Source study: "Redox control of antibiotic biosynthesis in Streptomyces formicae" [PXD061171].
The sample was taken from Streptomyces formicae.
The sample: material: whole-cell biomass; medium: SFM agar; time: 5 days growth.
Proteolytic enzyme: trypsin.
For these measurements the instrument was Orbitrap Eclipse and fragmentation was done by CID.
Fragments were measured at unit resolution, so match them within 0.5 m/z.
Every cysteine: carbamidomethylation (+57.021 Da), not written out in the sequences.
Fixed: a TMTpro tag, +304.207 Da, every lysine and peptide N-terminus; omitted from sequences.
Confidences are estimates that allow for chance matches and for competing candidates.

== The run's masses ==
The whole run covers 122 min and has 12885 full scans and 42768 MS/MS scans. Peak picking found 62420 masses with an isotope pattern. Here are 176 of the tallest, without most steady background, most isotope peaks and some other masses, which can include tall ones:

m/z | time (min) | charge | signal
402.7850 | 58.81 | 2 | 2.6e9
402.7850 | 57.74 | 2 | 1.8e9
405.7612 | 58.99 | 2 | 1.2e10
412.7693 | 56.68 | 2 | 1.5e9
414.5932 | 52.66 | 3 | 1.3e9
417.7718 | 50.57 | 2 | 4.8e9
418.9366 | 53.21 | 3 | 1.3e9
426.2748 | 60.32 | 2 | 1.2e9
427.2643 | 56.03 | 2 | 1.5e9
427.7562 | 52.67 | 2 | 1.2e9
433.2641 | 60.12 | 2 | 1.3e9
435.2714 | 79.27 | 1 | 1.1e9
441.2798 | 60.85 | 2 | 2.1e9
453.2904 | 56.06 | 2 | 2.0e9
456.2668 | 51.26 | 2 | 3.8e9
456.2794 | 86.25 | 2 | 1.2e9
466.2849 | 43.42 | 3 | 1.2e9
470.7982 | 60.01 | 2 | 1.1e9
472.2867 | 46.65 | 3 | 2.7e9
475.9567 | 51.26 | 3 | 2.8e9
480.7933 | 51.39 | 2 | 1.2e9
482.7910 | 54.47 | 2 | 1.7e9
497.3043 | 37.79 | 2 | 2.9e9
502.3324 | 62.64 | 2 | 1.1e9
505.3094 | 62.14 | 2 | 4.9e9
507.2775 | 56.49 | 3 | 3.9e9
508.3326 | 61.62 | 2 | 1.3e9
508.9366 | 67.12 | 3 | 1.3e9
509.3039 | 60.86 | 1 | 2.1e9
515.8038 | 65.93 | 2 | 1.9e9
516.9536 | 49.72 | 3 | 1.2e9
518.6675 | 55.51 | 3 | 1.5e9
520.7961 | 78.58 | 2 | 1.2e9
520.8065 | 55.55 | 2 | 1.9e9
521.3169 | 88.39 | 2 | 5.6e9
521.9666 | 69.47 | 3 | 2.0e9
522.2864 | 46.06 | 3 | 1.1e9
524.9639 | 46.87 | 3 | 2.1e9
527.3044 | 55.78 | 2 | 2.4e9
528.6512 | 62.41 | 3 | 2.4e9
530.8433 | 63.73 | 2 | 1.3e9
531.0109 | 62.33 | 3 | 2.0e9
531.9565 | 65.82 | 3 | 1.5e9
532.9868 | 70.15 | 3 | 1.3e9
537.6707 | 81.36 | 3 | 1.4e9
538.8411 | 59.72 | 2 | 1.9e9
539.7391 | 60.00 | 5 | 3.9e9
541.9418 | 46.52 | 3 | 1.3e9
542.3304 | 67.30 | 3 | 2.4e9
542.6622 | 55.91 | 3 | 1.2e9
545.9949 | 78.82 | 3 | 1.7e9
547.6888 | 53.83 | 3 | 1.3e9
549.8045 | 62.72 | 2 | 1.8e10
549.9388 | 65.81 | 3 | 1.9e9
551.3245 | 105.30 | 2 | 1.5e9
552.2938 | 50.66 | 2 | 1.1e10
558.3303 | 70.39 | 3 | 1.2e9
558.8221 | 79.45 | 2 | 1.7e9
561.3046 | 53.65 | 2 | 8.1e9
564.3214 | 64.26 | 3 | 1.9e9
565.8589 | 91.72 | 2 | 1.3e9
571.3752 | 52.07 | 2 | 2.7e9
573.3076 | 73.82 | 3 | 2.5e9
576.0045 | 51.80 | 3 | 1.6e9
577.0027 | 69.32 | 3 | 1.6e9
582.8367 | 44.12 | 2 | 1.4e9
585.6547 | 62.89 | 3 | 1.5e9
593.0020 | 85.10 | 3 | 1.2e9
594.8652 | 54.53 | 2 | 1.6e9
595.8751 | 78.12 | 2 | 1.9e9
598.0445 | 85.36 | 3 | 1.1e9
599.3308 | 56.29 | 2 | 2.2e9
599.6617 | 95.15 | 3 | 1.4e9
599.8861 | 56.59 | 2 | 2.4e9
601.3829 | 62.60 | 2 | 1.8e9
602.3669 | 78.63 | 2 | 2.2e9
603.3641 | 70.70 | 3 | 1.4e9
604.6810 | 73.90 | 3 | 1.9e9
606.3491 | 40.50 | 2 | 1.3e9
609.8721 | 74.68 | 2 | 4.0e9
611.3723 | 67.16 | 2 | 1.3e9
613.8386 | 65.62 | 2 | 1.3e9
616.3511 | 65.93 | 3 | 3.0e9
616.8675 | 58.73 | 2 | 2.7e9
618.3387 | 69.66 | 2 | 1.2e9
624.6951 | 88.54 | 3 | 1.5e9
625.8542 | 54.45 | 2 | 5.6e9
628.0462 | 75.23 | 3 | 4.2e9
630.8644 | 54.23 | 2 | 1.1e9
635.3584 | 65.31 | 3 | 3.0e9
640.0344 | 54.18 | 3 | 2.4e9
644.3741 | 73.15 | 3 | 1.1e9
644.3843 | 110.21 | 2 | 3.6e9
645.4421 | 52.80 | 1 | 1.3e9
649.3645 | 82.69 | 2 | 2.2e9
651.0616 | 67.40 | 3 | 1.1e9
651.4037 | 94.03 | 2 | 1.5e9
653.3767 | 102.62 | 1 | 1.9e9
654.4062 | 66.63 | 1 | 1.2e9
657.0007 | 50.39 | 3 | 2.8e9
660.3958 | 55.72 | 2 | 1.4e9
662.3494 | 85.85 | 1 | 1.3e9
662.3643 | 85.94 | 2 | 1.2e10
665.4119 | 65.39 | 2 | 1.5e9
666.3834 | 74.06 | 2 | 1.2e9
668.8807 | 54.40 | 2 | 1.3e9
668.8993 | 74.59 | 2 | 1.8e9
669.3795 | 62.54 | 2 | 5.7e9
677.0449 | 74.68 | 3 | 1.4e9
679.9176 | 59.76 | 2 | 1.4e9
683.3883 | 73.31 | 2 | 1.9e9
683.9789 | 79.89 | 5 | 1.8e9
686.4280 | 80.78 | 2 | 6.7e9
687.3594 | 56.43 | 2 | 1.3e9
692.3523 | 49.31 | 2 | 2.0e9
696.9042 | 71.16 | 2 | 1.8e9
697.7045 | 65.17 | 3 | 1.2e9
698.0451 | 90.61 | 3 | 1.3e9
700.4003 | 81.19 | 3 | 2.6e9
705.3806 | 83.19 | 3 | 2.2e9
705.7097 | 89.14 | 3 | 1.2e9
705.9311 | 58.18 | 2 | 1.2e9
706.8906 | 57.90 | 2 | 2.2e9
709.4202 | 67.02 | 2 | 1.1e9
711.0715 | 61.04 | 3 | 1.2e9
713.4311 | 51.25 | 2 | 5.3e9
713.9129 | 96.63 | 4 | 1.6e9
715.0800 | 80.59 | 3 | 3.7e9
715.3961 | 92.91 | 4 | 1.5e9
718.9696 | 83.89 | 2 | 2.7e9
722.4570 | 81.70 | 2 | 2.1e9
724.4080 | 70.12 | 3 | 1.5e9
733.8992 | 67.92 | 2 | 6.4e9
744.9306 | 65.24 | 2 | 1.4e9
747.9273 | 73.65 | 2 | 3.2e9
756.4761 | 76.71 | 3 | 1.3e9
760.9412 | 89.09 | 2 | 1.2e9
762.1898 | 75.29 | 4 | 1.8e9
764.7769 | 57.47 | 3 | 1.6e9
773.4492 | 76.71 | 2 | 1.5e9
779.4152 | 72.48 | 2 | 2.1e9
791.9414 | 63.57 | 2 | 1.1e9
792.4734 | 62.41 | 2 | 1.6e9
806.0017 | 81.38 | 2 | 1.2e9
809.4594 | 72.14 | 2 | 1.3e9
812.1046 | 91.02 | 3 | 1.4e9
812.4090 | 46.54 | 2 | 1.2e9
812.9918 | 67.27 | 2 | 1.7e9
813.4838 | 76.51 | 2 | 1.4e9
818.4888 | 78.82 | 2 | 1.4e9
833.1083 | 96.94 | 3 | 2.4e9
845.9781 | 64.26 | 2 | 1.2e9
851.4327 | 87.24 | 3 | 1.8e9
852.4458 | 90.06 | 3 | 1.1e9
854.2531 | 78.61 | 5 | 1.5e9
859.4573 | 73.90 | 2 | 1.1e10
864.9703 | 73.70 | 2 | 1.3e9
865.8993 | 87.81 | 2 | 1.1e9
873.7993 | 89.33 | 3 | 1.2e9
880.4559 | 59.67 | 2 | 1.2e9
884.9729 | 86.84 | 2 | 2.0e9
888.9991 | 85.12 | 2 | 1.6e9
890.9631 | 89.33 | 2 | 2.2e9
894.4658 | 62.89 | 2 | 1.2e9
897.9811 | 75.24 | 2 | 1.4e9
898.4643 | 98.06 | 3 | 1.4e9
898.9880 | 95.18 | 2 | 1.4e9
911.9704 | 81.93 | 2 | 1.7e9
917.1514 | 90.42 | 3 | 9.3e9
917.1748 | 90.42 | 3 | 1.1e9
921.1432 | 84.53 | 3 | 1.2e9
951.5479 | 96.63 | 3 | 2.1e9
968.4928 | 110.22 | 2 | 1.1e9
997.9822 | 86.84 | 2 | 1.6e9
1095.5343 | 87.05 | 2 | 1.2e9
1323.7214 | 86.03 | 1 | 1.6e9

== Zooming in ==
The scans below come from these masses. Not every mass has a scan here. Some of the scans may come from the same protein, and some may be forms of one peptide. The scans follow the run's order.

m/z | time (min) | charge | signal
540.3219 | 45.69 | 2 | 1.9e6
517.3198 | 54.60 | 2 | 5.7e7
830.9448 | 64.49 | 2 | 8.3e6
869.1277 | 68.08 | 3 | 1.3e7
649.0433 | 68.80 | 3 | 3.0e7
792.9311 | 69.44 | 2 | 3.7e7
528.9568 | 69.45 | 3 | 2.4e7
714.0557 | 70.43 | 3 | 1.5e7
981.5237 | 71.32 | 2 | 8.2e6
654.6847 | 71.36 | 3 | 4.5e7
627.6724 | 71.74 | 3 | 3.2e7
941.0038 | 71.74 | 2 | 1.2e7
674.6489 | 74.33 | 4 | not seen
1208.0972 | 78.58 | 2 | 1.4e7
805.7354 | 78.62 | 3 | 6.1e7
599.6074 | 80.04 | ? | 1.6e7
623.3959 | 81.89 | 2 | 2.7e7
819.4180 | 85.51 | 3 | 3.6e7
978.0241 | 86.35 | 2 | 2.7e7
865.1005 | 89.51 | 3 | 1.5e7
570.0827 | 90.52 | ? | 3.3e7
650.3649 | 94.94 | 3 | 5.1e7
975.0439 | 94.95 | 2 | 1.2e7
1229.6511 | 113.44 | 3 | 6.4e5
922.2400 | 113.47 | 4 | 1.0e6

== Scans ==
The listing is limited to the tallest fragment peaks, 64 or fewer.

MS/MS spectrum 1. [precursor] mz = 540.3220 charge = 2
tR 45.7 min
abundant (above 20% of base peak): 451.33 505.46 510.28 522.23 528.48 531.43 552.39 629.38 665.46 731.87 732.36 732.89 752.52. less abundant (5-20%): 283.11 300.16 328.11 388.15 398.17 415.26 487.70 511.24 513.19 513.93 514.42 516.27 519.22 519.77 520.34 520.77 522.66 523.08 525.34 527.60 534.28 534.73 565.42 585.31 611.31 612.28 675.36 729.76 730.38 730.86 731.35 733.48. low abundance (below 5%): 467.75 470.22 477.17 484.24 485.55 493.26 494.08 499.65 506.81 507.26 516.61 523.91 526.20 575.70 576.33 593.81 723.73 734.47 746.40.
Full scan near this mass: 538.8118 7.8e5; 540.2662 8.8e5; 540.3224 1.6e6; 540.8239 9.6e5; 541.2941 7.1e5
Fragment annotation: no assignments
Peptide call: no confident match

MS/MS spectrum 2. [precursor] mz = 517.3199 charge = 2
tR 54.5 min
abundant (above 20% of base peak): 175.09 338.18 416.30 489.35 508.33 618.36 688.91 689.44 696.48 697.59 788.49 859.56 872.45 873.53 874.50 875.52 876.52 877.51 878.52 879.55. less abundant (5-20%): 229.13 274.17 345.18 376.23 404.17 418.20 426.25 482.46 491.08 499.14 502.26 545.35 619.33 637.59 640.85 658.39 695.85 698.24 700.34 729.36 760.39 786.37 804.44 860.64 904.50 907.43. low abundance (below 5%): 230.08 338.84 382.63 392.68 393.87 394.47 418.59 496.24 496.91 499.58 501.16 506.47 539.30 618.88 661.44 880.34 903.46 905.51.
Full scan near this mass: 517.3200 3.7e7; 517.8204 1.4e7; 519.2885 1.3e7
Fragment annotation: {"618.36": "b(3)+", "416.30": "y(4)+", "859.56": "b(6)+", "788.49": "b(5)+", "689.44": "b(4)+", "508.33": "precursor-H2O++", "175.09": "y(1)+", "489.35": "b(2)+", "376.23": "b(1)+", "658.39": "y(6)+", "229.13": "y(2)-NH3+", "545.35": "y(5)+", "345.18": "y(3)+", "860.64": "b(6)+ iso1", "661.44": "a(4)+"}
Peptide call: ALEAVAR
P(correct): 0.85
Other contenders: AIEAVAR, probability 0.10
Leucine and isoleucine cannot be told apart here.

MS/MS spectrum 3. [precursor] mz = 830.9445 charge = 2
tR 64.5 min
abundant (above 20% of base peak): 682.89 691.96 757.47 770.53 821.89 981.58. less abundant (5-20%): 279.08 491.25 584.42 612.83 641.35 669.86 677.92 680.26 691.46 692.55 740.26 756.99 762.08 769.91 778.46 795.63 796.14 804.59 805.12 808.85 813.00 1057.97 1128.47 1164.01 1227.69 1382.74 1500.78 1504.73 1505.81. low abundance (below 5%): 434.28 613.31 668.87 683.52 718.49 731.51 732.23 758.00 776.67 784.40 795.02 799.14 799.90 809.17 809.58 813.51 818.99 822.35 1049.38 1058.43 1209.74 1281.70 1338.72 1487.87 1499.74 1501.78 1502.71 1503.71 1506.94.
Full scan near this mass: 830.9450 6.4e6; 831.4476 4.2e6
Fragment annotation: {"691.96": "b(7)++", "682.89": "b(7)-H2O++", "821.89": "precursor-H2O++", "981.58": "b(3)+", "795.63": "y(7)+", "1382.74": "b(7)+", "641.35": "b(6)++", "584.42": "b(4)++", "1227.69": "y(8)+", "680.26": "y(6)+", "279.08": "y(2)+", "434.28": "b(1)+", "1281.70": "b(6)+", "1209.74": "y(8)-H2O+"}
Peptide call: EKDWGGTPY
P(correct): 0.99

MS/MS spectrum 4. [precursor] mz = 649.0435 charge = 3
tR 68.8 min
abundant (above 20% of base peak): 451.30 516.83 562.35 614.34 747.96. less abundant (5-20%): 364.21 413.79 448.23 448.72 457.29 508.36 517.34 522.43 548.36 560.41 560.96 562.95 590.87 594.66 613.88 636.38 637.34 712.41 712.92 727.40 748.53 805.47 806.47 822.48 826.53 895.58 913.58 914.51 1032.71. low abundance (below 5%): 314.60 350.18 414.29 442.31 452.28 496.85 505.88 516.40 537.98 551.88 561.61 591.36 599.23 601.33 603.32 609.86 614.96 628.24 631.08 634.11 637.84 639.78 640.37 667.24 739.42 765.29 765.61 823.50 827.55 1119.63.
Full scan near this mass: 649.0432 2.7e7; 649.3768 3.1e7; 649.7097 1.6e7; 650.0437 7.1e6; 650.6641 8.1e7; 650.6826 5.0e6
Fragment annotation: {"516.83": "y(7)++", "747.96": "b(11)++", "562.35": "b(7)++", "451.30": "y(1)+", "822.48": "y(5)+", "826.53": "b(4)+", "913.58": "b(5)+", "560.41": "y(8)++", "457.29": "b(5)++", "590.87": "b(8)++", "712.41": "b(10)++", "522.43": "y(2)+", "636.38": "y(3)+", "413.79": "b(4)++", "1032.71": "y(7)+", "364.21": "b(3)++", "727.40": "b(3)+", "895.58": "b(5)-H2O+", "914.51": "b(5)+ iso1", "805.47": "y(5)-NH3+", "1119.63": "y(8)+", "827.55": "b(4)+ iso1", "442.31": "b(1)+", "609.86": "y(9)++", "765.61": "y(4)+", "505.88": "b(6)++", "823.50": "y(5)+ iso1", "452.28": "y(1)+ iso1"}
Peptide call: HWVVSPIGENAK
P(correct): 0.99

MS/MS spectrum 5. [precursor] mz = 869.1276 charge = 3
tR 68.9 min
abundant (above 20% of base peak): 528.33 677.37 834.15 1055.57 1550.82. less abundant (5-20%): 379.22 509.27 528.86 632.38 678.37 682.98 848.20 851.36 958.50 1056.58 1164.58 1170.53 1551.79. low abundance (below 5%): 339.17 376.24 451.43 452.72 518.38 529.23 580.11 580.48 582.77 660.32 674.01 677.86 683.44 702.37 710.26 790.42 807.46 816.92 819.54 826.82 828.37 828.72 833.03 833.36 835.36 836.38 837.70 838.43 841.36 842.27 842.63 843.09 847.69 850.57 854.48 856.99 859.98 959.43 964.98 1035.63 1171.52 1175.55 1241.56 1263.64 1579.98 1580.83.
Fragment annotation: {"528.33": "y(11)++", "1550.82": "b(12)+", "677.37": "y(7)+", "1055.57": "y(11)+", "1551.79": "b(12)+ iso1", "958.50": "y(10)+", "1170.53": "y(12)+", "1164.58": "b(8)+", "1056.58": "y(11)+ iso1", "1035.63": "b(7)+", "1263.64": "b(9)+", "1241.56": "y(13)+", "339.17": "y(7)++", "1171.52": "y(12)+ iso1", "842.63": "y(17)++", "376.24": "b(1)+", "959.43": "y(10)+ iso1", "790.42": "y(8)+", "964.98": "b(16)++", "660.32": "y(7)-NH3+"}
Peptide call: APYQGTLEVTADPPALPPGGHGR
P(correct): 0.99

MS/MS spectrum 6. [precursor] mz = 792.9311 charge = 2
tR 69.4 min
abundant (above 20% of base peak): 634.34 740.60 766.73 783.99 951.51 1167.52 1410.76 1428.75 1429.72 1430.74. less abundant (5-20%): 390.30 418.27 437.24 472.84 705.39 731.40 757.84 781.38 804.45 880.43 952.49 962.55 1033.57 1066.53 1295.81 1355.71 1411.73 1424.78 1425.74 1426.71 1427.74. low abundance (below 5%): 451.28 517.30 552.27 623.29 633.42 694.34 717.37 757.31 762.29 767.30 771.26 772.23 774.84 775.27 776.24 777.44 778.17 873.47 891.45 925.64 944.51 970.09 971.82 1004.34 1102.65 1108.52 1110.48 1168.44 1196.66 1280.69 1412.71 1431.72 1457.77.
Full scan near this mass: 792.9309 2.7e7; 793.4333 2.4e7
Fragment annotation: {"951.51": "y(9)+", "634.34": "b(3)+", "1167.52": "y(11)+", "1410.76": "b(11)+", "783.99": "precursor-H2O++", "418.27": "b(1)+", "781.38": "y(7)+", "1033.57": "b(8)+", "1066.53": "y(10)+", "804.45": "b(5)+", "705.39": "b(4)+", "952.49": "y(9)+ iso1", "880.43": "y(8)+", "1411.73": "b(11)+ iso1", "962.55": "b(7)+", "390.30": "a(1)+", "1295.81": "b(10)+", "1196.66": "b(9)+", "891.45": "b(6)+", "623.29": "y(5)+", "944.51": "b(7)-H2O+", "694.34": "y(6)+", "1168.44": "y(11)+ iso1", "552.27": "y(4)+", "873.47": "b(6)-H2O+"}
Peptide call: LTDAVSAAYVDR
P(correct): 0.99

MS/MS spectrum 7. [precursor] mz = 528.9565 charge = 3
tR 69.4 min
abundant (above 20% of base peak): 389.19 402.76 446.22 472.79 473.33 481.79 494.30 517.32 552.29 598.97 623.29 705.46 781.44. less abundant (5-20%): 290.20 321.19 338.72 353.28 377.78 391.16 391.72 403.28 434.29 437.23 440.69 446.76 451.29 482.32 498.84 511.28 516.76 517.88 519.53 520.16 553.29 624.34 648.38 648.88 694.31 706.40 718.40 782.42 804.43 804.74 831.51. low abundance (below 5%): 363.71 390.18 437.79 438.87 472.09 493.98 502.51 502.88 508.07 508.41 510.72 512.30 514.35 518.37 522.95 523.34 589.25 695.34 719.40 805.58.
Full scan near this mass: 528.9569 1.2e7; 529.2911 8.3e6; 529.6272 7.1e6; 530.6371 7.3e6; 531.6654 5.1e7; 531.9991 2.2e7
The same neutral mass as scan 6, in a different charge state and at about the same time. The peaks in common include scan 6's b(4)+, b(5)+, y(4)+, y(5)+, y(6)+ and y(7)+.
Fragment annotation: {"472.79": "b(7)-H2O++", "517.32": "b(8)++", "552.29": "y(4)+", "623.29": "y(5)+", "402.76": "b(5)++", "781.44": "y(7)+", "598.97": "b(9)++", "446.22": "b(6)++", "705.46": "b(4)+", "389.19": "y(3)+", "481.79": "b(7)++", "694.31": "y(6)+", "391.16": "y(7)++", "648.38": "b(10)++", "437.23": "b(6)-H2O++", "804.43": "b(5)+", "624.34": "y(5)+ iso1", "553.29": "y(4)+ iso1", "782.42": "y(7)+ iso1", "290.20": "y(2)+", "706.40": "b(4)+ iso1", "440.69": "y(8)++", "695.34": "y(6)+ iso1", "390.18": "y(3)+ iso1"}
Peptide call: LTDAVSAAYVDR
P(correct): 0.99

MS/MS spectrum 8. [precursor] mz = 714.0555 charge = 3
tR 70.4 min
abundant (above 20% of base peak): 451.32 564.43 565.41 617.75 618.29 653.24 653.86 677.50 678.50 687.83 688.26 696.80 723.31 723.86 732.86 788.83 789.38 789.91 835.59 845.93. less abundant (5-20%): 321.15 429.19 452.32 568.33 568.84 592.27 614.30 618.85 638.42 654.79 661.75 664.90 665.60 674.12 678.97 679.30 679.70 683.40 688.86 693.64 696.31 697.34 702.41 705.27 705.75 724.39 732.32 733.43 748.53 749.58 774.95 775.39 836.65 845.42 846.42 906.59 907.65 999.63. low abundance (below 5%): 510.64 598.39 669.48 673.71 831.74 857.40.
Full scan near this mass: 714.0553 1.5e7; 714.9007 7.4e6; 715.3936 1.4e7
Fragment annotation: {"789.38": "b(12)++", "564.43": "y(2)+", "451.32": "y(1)+", "677.50": "y(3)+", "617.75": "b(8)++", "653.24": "b(9)++", "565.41": "y(2)+ iso1", "687.83": "b(10)-H2O++", "723.31": "b(11)-H2O++", "696.80": "b(10)++", "835.59": "y(5)+", "678.50": "y(3)+ iso1", "845.42": "b(13)++", "568.33": "b(7)++", "732.32": "b(11)++", "748.53": "y(4)+", "592.27": "b(3)+", "452.32": "y(1)+ iso1", "775.39": "y(11)++", "906.59": "y(6)+", "836.65": "y(5)+ iso1", "429.19": "b(5)++", "749.58": "y(4)+ iso1", "907.65": "y(6)+ iso1", "857.40": "b(5)+"}
Peptide call: DGDQHYDVASALIK
P(correct): 0.99

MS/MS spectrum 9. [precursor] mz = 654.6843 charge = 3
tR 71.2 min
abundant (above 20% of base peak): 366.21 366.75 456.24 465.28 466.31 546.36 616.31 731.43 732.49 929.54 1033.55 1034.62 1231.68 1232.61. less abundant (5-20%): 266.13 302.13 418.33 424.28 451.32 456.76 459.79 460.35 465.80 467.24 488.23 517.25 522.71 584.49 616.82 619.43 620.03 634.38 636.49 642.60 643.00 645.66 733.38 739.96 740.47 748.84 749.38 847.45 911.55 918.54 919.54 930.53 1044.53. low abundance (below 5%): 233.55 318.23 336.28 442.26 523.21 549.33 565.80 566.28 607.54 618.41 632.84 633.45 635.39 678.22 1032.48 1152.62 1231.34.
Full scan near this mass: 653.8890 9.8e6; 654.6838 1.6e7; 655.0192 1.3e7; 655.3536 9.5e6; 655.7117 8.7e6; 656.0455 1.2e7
Fragment annotation: {"366.21": "y(7)++", "1033.55": "b(7)+", "466.31": "y(4)+", "465.28": "y(9)++", "1231.68": "b(9)+", "929.54": "y(9)+", "456.24": "y(9)-H2O++", "731.43": "y(7)+", "546.36": "b(3)+", "1034.62": "b(7)+ iso1", "1232.61": "b(9)+ iso1", "634.38": "y(6)+", "748.84": "b(12)++", "739.96": "b(12)-H2O++", "459.79": "b(6)++", "930.53": "y(9)+ iso1", "918.54": "b(6)+", "517.25": "b(7)++", "424.28": "b(5)++", "522.71": "y(10)++", "911.55": "y(9)-H2O+", "847.45": "b(5)+", "1044.53": "y(10)+", "467.24": "y(4)+ iso1", "919.54": "b(6)+ iso1", "418.33": "b(1)+", "565.80": "b(8)++", "635.39": "y(6)+ iso1", "549.33": "y(11)-H2O++"}
Peptide call: IGAWDADPTPPAPPPR
P(correct): 0.99

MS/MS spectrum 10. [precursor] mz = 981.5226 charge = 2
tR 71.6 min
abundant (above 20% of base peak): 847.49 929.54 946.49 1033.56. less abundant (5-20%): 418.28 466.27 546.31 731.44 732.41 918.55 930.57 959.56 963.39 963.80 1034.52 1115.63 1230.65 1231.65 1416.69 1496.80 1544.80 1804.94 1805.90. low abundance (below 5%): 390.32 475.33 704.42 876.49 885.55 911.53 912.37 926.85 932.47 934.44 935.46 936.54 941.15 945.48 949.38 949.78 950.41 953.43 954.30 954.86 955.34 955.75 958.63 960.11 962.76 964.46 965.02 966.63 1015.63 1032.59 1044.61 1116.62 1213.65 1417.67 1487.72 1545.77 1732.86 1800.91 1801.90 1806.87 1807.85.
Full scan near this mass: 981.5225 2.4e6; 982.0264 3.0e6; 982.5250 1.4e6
Same neutral mass as scan 9, in a different charge state and at about the same time. Recurring here: that scan's b(5)+, b(6)+, b(7)+, b(9)+, y(4)+, y(7)+, y(9)+ and y(10)+.
Fragment annotation: {"929.54": "y(9)+", "1033.56": "b(7)+", "847.49": "b(5)+", "1115.63": "y(11)+", "1544.80": "y(15)+", "930.57": "y(9)+ iso1", "731.44": "y(7)+", "1231.65": "b(9)+", "1496.80": "b(12)+", "1230.65": "y(12)+", "1416.69": "y(13)+", "418.28": "b(1)+", "466.27": "y(4)+", "1034.52": "b(7)+ iso1", "918.55": "b(6)+", "546.31": "b(3)+", "1545.77": "y(15)+ iso1", "911.53": "y(9)-H2O+", "1044.61": "y(10)+", "1417.67": "y(13)+ iso1", "1116.62": "y(11)+ iso1", "1487.72": "y(14)+", "704.42": "a(4)+", "475.33": "b(2)+", "390.32": "a(1)+", "1015.63": "b(7)-H2O+", "912.37": "y(9)-H2O+ iso1"}
Peptide call: IGAWDADPTPPAPPPR
P(correct): 0.99

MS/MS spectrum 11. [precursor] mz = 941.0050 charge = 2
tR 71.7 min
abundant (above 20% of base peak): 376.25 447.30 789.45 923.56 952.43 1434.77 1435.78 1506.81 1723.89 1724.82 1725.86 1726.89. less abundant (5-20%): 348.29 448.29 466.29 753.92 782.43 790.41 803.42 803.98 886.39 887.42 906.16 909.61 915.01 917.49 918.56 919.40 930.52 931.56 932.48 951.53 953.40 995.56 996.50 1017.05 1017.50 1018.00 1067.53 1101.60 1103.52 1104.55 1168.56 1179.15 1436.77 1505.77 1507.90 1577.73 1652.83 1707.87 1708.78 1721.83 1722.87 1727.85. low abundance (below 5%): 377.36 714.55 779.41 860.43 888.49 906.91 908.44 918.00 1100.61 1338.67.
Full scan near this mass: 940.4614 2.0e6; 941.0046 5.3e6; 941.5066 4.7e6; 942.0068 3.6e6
Against scan 6, the neutral mass is about 296.15 Da heavier. The peaks in common include scan 6's y(9)+. Shifted by that mass: that scan's b(1)+ to 714.55 (b(5)+ here), b(3)+ to 930.52 (b(7)+ here), b(5)+ to 1100.61 (b(9)+ here).
Fragment annotation: {"447.30": "b(2)+", "376.25": "b(1)+", "1434.77": "y(14)+", "951.53": "y(9)+", "930.52": "b(7)+", "448.29": "b(2)+ iso1", "1505.77": "y(15)+", "348.29": "a(1)+", "377.36": "b(1)+ iso1", "1100.61": "b(9)+", "714.55": "b(5)+"}
Peptide call: AAPGLTDAVSAAYVDR
P(correct): 0.65

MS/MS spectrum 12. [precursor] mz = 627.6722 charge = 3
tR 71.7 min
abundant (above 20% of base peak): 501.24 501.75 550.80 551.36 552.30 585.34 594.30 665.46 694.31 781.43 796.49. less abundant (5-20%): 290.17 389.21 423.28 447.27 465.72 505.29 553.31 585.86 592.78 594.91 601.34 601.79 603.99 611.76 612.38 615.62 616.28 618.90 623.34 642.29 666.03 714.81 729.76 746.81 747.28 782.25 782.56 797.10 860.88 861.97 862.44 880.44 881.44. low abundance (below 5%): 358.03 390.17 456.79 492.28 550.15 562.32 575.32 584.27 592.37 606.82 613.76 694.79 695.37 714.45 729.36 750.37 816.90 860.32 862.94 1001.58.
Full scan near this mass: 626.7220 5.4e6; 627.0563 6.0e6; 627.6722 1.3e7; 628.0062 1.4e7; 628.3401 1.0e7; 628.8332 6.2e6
Against scan 7, this peptide measures about 296.15 Da heavier. Shared peaks include that scan's y(2)+, y(3)+, y(4)+, y(5)+, y(6)+ and y(7)+. Shifted by that mass, divided by the ion's charge: that scan's b(4)+ to 1001.58 (b(8)+ here), b(5)++ to 550.80 (b(9)++ here), b(6)++ to 594.30 (b(10)++ here), b(8)++ to 665.46 (b(12)++ here), b(9)++ to 746.81 (b(13)++ here).
Fragment annotation: {"550.80": "b(9)++", "501.24": "b(8)++", "665.46": "b(12)++", "552.30": "y(4)+", "781.43": "y(7)+", "585.34": "b(10)-H2O++", "594.30": "b(10)++", "694.31": "y(6)+", "796.49": "b(14)++", "623.34": "y(5)+", "746.81": "b(13)++", "389.21": "y(3)+", "465.72": "b(7)++", "880.44": "y(8)+", "601.34": "b(4)+", "447.27": "b(2)+", "553.31": "y(4)+ iso1", "782.25": "y(7)+ iso1", "290.17": "y(2)+", "881.44": "y(8)+ iso1", "862.44": "y(8)-H2O+", "714.45": "b(5)+", "1001.58": "b(8)+", "390.17": "y(3)+ iso1", "584.27": "y(11)++"}
Peptide call: AAPGLTDAVSAAYVDR
P(correct): 0.99

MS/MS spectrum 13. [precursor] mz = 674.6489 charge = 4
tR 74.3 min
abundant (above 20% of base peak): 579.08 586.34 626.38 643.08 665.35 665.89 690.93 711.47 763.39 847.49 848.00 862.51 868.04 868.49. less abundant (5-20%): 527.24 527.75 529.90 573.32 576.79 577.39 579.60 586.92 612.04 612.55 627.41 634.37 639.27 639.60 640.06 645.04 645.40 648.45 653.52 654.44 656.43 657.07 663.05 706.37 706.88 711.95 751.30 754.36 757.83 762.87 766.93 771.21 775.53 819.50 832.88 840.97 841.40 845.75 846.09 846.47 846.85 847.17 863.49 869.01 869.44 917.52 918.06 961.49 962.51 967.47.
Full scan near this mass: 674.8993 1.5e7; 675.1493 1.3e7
Fragment annotation: {"690.93": "b(13)+++", "626.38": "y(6)+", "763.39": "b(4)+", "643.08": "y(9)++", "868.04": "y(13)++", "862.51": "b(5)+", "586.34": "y(8)++", "711.47": "y(10)++", "634.37": "b(3)+", "961.49": "b(6)+", "706.37": "b(10)++", "819.50": "b(12)++", "917.52": "y(14)++", "775.53": "y(11)++", "627.41": "y(6)+ iso1", "762.87": "b(11)++", "863.49": "b(5)+ iso1", "962.51": "b(6)+ iso1"}
Peptide call: TLDEVVGQQHLLKPGSPLR
P(correct): 0.99

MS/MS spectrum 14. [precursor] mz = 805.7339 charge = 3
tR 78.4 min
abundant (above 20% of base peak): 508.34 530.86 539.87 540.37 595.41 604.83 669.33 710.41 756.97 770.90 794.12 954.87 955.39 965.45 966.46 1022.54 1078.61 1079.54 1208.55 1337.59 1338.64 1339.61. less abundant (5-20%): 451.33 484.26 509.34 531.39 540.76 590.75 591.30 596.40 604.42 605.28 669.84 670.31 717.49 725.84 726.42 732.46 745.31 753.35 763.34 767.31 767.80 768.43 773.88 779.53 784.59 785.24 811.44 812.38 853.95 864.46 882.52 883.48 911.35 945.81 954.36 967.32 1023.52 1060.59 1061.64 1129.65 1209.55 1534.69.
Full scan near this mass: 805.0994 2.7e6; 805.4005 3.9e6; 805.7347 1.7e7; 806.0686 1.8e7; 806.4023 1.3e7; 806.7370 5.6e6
Fragment annotation: {"1337.59": "b(9)+", "965.45": "b(6)+", "539.87": "y(8)++", "1078.61": "y(8)+", "508.34": "y(2)+", "595.41": "y(3)+", "954.87": "b(15)++", "1079.54": "y(8)+ iso1", "1208.55": "b(8)+", "710.41": "y(4)+", "1022.54": "b(7)+", "794.12": "b(12)-H2O++", "966.46": "b(6)+ iso1", "530.86": "y(8)-H2O++", "669.33": "b(9)++", "882.52": "y(6)+", "451.33": "y(1)+", "1209.55": "b(8)+ iso1", "1023.52": "b(7)+ iso1", "1060.59": "y(8)-H2O+", "883.48": "y(6)+ iso1", "604.42": "y(9)++", "767.31": "b(11)++", "811.44": "y(5)+", "509.34": "y(2)+ iso1", "596.40": "y(3)+ iso1", "864.46": "y(6)-H2O+", "1061.64": "y(8)-H2O+ iso1", "725.84": "y(11)++"}
Peptide call: ACADGWGWEPVATDSGK
P(correct): 0.99

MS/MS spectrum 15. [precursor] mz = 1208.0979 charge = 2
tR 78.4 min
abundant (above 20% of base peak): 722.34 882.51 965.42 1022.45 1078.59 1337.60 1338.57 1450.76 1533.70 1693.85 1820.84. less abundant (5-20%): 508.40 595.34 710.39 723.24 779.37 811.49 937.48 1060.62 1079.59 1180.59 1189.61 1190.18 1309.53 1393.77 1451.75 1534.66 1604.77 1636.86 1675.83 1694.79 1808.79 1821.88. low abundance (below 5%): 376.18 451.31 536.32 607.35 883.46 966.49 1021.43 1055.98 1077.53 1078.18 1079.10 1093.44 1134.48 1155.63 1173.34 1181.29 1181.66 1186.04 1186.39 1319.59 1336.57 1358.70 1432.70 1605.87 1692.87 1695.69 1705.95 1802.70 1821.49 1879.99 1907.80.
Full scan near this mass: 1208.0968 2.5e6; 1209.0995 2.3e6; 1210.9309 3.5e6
Same neutral mass as scan 14, in a different charge state and at about the same time. Recurring here: scan 14's b(7)+, b(9)+, y(1)+, y(3)+, y(4)+, y(5)+, y(6)+ and y(8)+.
Fragment annotation: {"1337.60": "b(9)+", "1078.59": "y(8)+", "1693.85": "y(13)+", "722.34": "b(4)+", "1450.76": "y(11)+", "1533.70": "b(11)+", "1820.84": "b(14)+", "965.42": "b(6)+", "882.51": "y(6)+", "1338.57": "b(9)+ iso1", "1022.45": "b(7)+", "595.34": "y(3)+", "1694.79": "y(13)+ iso1", "811.49": "y(5)+", "1604.77": "b(12)+", "1180.59": "a(8)+", "1393.77": "y(10)+", "710.39": "y(4)+", "1189.61": "y(9)-H2O+", "937.48": "a(6)+", "1451.75": "y(11)+ iso1", "1808.79": "y(14)+", "1534.66": "b(11)+ iso1", "723.24": "b(4)+ iso1", "779.37": "b(5)+", "1636.86": "y(12)+", "1060.62": "y(8)-H2O+", "1675.83": "y(13)-H2O+", "1309.53": "a(9)+", "451.31": "y(1)+", "376.18": "b(1)+", "1319.59": "b(9)-H2O+", "607.35": "b(3)+", "966.49": "b(6)+ iso1", "1907.80": "b(15)+", "1432.70": "y(11)-H2O+", "1605.87": "b(12)+ iso1", "883.46": "y(6)+ iso1", "536.32": "b(2)+", "1879.99": "y(15)+"}
Peptide call: ACADGWGWEPVATDSGK
P(correct): 0.99

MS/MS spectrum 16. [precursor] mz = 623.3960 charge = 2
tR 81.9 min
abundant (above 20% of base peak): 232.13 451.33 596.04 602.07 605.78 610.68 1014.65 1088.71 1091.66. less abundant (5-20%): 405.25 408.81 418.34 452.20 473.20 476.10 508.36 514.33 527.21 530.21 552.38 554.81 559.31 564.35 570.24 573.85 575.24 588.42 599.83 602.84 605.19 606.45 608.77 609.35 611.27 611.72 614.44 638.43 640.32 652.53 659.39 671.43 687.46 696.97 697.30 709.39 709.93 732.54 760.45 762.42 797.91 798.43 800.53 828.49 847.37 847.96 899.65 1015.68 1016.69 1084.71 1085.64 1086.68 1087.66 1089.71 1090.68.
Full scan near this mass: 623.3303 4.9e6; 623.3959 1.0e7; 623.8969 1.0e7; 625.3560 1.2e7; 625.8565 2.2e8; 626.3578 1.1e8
Fragment annotation: {"1014.65": "b(7)+", "232.13": "y(2)+", "828.49": "y(8)+", "614.44": "precursor-H2O++", "588.42": "b(3)+", "800.53": "b(5)+", "687.46": "b(4)+", "418.34": "b(1)+", "899.65": "b(6)+", "1015.68": "b(7)+ iso1", "559.31": "y(5)+", "640.32": "y(6)-H2O+", "659.39": "a(4)+", "570.24": "b(3)-H2O+"}
Peptide call: LGIVLVDGR
P(correct): 0.98

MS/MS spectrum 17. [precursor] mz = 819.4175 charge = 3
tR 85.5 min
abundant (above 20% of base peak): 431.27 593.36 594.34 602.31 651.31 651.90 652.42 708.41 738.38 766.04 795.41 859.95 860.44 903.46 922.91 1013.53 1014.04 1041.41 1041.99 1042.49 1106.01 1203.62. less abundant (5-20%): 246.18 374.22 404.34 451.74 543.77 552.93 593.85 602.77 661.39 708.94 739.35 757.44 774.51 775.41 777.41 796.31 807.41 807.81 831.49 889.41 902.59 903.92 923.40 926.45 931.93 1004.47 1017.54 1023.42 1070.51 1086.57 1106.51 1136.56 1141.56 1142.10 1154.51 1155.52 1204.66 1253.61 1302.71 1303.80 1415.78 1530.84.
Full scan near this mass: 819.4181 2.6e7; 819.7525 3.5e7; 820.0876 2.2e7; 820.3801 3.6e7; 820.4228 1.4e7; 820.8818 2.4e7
Fragment annotation: {"651.90": "b(11)++", "795.41": "y(9)+", "431.27": "y(5)+", "1013.53": "b(18)++", "651.31": "y(7)+", "708.41": "b(12)++", "1041.41": "y(11)+", "859.95": "b(15)++", "903.46": "b(16)++", "738.38": "y(8)+", "922.91": "b(17)-H2O++", "594.34": "y(6)+", "1203.62": "b(10)+", "766.04": "b(13)++", "602.31": "b(10)++", "1106.01": "b(21)++", "1041.99": "b(19)++", "1302.71": "b(11)+", "831.49": "b(6)+", "926.45": "y(10)+", "774.51": "b(5)+", "374.22": "y(4)+", "552.93": "b(9)++", "1154.51": "y(12)+", "1141.56": "b(22)++", "902.59": "b(7)+", "1023.42": "y(11)-H2O+", "796.31": "y(9)+ iso1", "1253.61": "y(13)+", "1086.57": "b(9)-H2O+", "1070.51": "b(20)++", "451.74": "b(7)++", "1415.78": "b(12)+", "1136.56": "y(12)-H2O+", "1204.66": "b(10)+ iso1", "777.41": "y(9)-H2O+", "404.34": "b(1)+", "739.35": "y(8)+ iso1", "661.39": "b(4)+", "1530.84": "b(13)+", "889.41": "y(19)-H2O++", "1004.47": "b(18)-H2O++", "1303.80": "b(11)+ iso1", "931.93": "b(17)++", "246.18": "y(2)+", "1017.54": "b(8)+", "1155.52": "y(12)+ iso1", "775.41": "b(5)+ iso1"}
Peptide call: VGEALGADSVVLDMGSGYGGAAR
P(correct): 0.99

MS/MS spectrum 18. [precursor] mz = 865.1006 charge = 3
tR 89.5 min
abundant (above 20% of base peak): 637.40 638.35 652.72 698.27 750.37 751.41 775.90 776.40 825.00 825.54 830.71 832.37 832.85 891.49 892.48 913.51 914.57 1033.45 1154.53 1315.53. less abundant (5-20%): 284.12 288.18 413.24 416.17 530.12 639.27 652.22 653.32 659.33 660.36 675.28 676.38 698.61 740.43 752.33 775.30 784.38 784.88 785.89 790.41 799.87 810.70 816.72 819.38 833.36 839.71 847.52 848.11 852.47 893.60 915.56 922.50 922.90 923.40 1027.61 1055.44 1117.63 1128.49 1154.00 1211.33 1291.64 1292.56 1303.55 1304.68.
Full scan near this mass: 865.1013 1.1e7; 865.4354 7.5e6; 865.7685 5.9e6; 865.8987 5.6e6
Fragment annotation: {"637.40": "y(5)+", "891.49": "b(6)+", "913.51": "y(7)+", "750.37": "y(6)+", "652.72": "b(9)++", "751.41": "y(6)+ iso1", "1303.55": "b(9)+", "922.90": "b(13)++", "1154.00": "b(17)++", "288.18": "y(2)+", "1027.61": "b(15)++", "784.38": "b(11)++", "1304.68": "b(9)+ iso1", "675.28": "b(4)+"}
Peptide call: PGSESEPWEYTLYIPHDLR
P(correct): 0.90

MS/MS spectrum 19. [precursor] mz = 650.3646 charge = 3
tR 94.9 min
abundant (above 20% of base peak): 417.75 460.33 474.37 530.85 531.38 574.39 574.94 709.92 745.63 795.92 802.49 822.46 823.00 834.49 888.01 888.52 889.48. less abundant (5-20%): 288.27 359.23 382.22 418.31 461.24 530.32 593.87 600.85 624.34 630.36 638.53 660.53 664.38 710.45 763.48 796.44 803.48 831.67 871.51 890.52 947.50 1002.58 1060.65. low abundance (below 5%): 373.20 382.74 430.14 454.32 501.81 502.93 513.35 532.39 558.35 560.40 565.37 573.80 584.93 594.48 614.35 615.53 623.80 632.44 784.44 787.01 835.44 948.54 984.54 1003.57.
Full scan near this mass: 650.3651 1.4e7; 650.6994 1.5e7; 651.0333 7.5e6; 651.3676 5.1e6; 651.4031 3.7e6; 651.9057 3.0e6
Fragment annotation: {"745.63": "b(13)++", "530.85": "b(8)++", "474.37": "b(7)++", "574.39": "b(9)++", "802.49": "y(8)+", "460.33": "y(4)+", "889.48": "y(9)+", "531.38": "y(5)+", "417.75": "b(6)++", "822.46": "b(15)-H2O++", "709.92": "b(12)++", "888.01": "b(16)++", "795.92": "b(14)++", "834.49": "b(6)+", "359.23": "y(3)+", "803.48": "y(8)+ iso1", "593.87": "y(12)++ or b(10)-H2O++", "890.52": "y(9)+ iso1", "1002.58": "y(10)+", "947.50": "b(7)+", "382.22": "b(5)++", "831.67": "b(15)++", "288.27": "y(2)+", "660.53": "b(11)++", "763.48": "b(5)+", "630.36": "y(6)+", "461.24": "y(4)+ iso1", "664.38": "b(4)+", "1060.65": "b(8)+", "871.51": "y(9)-H2O+", "984.54": "y(10)-H2O+", "784.44": "y(8)-H2O+", "835.44": "b(6)+ iso1", "1003.57": "y(10)+ iso1", "532.39": "y(5)+ iso1", "948.54": "b(7)+ iso1", "513.35": "y(5)-H2O+", "558.35": "y(11)++", "501.81": "y(10)++"}
Peptide call: ACGAVALLSGDVATALR
P(correct): 0.99

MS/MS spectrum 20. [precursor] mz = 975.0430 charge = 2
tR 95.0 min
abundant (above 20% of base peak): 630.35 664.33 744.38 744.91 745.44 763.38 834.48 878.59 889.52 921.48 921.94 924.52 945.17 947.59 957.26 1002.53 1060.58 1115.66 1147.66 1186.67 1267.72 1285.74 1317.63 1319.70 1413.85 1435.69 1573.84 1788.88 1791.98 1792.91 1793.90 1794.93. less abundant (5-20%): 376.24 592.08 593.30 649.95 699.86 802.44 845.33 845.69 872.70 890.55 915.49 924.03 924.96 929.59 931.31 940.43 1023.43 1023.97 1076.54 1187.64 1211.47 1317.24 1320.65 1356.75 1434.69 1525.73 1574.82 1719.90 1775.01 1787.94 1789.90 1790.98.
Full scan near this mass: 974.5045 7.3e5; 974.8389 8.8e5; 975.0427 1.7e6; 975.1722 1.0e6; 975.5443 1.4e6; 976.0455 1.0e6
Same neutral mass as scan 19, in a different charge state and at about the same time. Shared peaks include that scan's b(5)+, b(6)+, b(7)+, b(8)+, y(6)+, y(8)+, y(9)+ and y(10)+.
Fragment annotation: {"630.35": "y(6)+", "1186.67": "y(12)+", "1319.70": "b(11)+", "763.38": "b(5)+", "947.59": "b(7)+", "834.48": "b(6)+", "889.52": "y(9)+", "1573.84": "y(16)+", "1002.53": "y(10)+", "1060.58": "b(8)+", "664.33": "b(4)+", "1285.74": "y(13)+", "1115.66": "y(11)+", "1413.85": "y(15)+", "1267.72": "y(13)-H2O+", "1147.66": "b(9)+", "1356.75": "y(14)+", "1187.64": "y(12)+ iso1", "1775.01": "b(16)+", "593.30": "b(3)+", "376.24": "b(1)+", "1574.82": "y(16)+ iso1", "929.59": "b(7)-H2O+", "802.44": "y(8)+", "890.55": "y(9)+ iso1", "1320.65": "b(11)+ iso1"}
Peptide call: ACGAVALLSGDVATALR
P(correct): 0.99

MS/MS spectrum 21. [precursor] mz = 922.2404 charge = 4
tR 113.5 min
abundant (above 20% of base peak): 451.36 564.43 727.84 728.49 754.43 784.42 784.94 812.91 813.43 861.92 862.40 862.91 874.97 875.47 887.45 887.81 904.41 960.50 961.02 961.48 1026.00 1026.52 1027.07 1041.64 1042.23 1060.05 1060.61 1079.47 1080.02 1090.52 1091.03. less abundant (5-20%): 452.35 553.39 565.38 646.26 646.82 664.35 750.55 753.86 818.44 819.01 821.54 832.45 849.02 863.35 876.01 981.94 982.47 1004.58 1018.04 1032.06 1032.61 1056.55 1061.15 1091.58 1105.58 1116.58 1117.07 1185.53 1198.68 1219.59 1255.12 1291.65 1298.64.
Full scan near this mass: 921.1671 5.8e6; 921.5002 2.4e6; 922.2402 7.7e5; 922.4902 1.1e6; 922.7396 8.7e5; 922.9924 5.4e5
Fragment annotation: {"451.36": "y(1)+", "960.50": "b(16)-H2O++", "1026.00": "b(17)++", "564.43": "y(2)+", "1091.03": "b(18)++", "1060.05": "y(18)++", "874.97": "y(14)++", "818.44": "y(13)++", "750.55": "y(4)+", "1032.06": "y(17)++", "1291.65": "b(10)+", "646.26": "b(3)-H2O+ or b(10)++", "1105.58": "b(8)+", "452.35": "y(1)+ iso1", "1117.07": "y(19)++", "982.47": "y(16)++", "664.35": "b(3)+", "1004.58": "b(7)+", "832.45": "b(5)+", "821.54": "y(5)+", "565.38": "y(2)+ iso1"}
Peptide call: LMDPATATGEYIGVTLIEGEAADELADALK
P(correct): 0.99

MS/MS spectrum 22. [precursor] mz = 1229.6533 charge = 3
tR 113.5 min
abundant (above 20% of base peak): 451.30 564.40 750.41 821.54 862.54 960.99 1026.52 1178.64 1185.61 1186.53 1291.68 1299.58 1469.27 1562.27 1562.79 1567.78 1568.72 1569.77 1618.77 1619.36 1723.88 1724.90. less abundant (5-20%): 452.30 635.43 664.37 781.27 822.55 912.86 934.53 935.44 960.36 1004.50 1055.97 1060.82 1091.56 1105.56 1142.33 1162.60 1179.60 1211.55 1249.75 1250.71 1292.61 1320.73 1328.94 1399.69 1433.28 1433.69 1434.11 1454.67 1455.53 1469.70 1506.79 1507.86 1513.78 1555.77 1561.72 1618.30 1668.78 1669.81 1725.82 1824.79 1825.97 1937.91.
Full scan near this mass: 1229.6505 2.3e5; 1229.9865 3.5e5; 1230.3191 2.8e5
Fragment annotation: {"1562.27": "b(28)++", "451.30": "y(1)+", "1723.88": "b(14)+", "1724.90": "b(14)+ iso1", "1567.78": "b(12)+", "564.40": "y(2)+", "750.41": "y(4)+", "821.54": "y(5)+", "1178.64": "y(8)+", "1026.52": "b(17)++", "862.54": "b(14)++", "1291.68": "b(10)+", "1320.73": "y(10)+", "452.30": "y(1)+ iso1", "1249.75": "y(9)+", "1179.60": "y(8)+ iso1", "1618.30": "b(29)++", "1433.69": "b(25)++", "1454.67": "b(11)+", "1292.61": "b(10)+ iso1", "934.53": "y(6)+", "635.43": "y(3)+", "664.37": "b(3)+", "1825.97": "b(15)+ iso1", "1004.50": "b(7)+", "1250.71": "y(9)+ iso1", "1105.56": "b(8)+", "1162.60": "b(9)+", "912.86": "b(15)++", "1506.79": "y(12)+", "822.55": "y(5)+ iso1", "1824.79": "b(15)+", "1937.91": "b(16)+"}
Peptide call: LMDPATATGEYIGVTLIEGEAADELADALK as its M+1 isotope
P(correct): 0.99

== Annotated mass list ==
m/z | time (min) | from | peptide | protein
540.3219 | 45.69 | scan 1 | unassigned | -
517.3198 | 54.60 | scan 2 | ALEAVAR | FHA domain-containing protein (A0A291Q9K2)
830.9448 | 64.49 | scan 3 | EKDWGGTPY | Alpha-N-acetylglucosaminidase (A0A291Q6K1)
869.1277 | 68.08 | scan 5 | APYQGTLEVTADPPALPPGGHGR | Alpha-N-acetylglucosaminidase (A0A291Q6K1)
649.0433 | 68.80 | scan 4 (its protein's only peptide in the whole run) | HWVVSPIGENAK | Putative membrane protein (A0A291Q3M7) (rests on one peptide)
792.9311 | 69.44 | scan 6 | LTDAVSAAYVDR | Dimethylglycine N-methyltransferase (A0A291QND0)
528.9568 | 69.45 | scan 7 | LTDAVSAAYVDR | Dimethylglycine N-methyltransferase (A0A291QND0)
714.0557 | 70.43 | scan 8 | DGDQHYDVASALIK | Replication-associated recombination protein A (A0A291Q480)
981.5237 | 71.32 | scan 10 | IGAWDADPTPPAPPPR | Serine phosphatase RsbU, regulator of sigma subunit (A0A291QBK4)
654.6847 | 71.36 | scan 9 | IGAWDADPTPPAPPPR | Serine phosphatase RsbU, regulator of sigma subunit (A0A291QBK4)
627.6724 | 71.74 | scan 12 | AAPGLTDAVSAAYVDR | Dimethylglycine N-methyltransferase (A0A291QND0)
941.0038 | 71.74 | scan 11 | AAPGLTDAVSAAYVDR (uncertain) | Dimethylglycine N-methyltransferase (A0A291QND0), if the peptide is right
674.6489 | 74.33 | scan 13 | TLDEVVGQQHLLKPGSPLR | Replication-associated recombination protein A (A0A291Q480)
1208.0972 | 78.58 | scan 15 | ACADGWGWEPVATDSGK | Serine phosphatase RsbU, regulator of sigma subunit (A0A291QBK4)
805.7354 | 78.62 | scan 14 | ACADGWGWEPVATDSGK | Serine phosphatase RsbU, regulator of sigma subunit (A0A291QBK4)
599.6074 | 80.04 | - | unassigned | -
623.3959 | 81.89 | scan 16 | LGIVLVDGR | FHA domain-containing protein (A0A291Q9K2)
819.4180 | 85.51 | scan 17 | VGEALGADSVVLDMGSGYGGAAR | Dimethylglycine N-methyltransferase (A0A291QND0)
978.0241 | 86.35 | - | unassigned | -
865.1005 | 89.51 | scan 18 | PGSESEPWEYTLYIPHDLR | Serine phosphatase RsbU, regulator of sigma subunit (A0A291QBK4)
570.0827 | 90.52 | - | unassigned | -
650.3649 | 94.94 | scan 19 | ACGAVALLSGDVATALR | FHA domain-containing protein (A0A291Q9K2)
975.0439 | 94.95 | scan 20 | ACGAVALLSGDVATALR | FHA domain-containing protein (A0A291Q9K2)
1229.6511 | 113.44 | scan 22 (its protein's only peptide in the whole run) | LMDPATATGEYIGVTLIEGEAADELADALK as its M+1 isotope | Putative nucleotide sugar-1-phosphate transferase (A0A291QL22) (rests on one peptide)
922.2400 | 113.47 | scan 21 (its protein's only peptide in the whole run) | LMDPATATGEYIGVTLIEGEAADELADALK | Putative nucleotide sugar-1-phosphate transferase (A0A291QL22) (rests on one peptide)

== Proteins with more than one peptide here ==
- Scans 2, 16, 19 and 20: 3 peptides of FHA domain-containing protein (KY5_3135, A0A291Q9K2). These scans cover residues 678-694, 838-846 and 1019-1025 of its 1155 residues.
- Scans 3 and 5: 2 peptides of Alpha-N-acetylglucosaminidase (KY5_2214, A0A291Q6K1). These scans cover residues 392-400 and 741-763 of its 1043 residues.
- Scans 6, 7, 12 and 17: 3 peptides of Dimethylglycine N-methyltransferase (KY5_7985c, A0A291QND0). These scans cover residues 62-84 and 238-253 of its 280 residues. Scan 11 may belong here too.
- Scans 8 and 13: 2 peptides of Replication-associated recombination protein A (KY5_1289c, A0A291Q480). These scans cover residues 31-49 and 260-273 of its 453 residues.
- Scans 9, 10, 14, 15 and 18: 3 peptides of Serine phosphatase RsbU, regulator of sigma subunit (KY5_4162, A0A291QBK4). These scans cover residues 2-20, 77-92 and 109-125 of its 134 residues.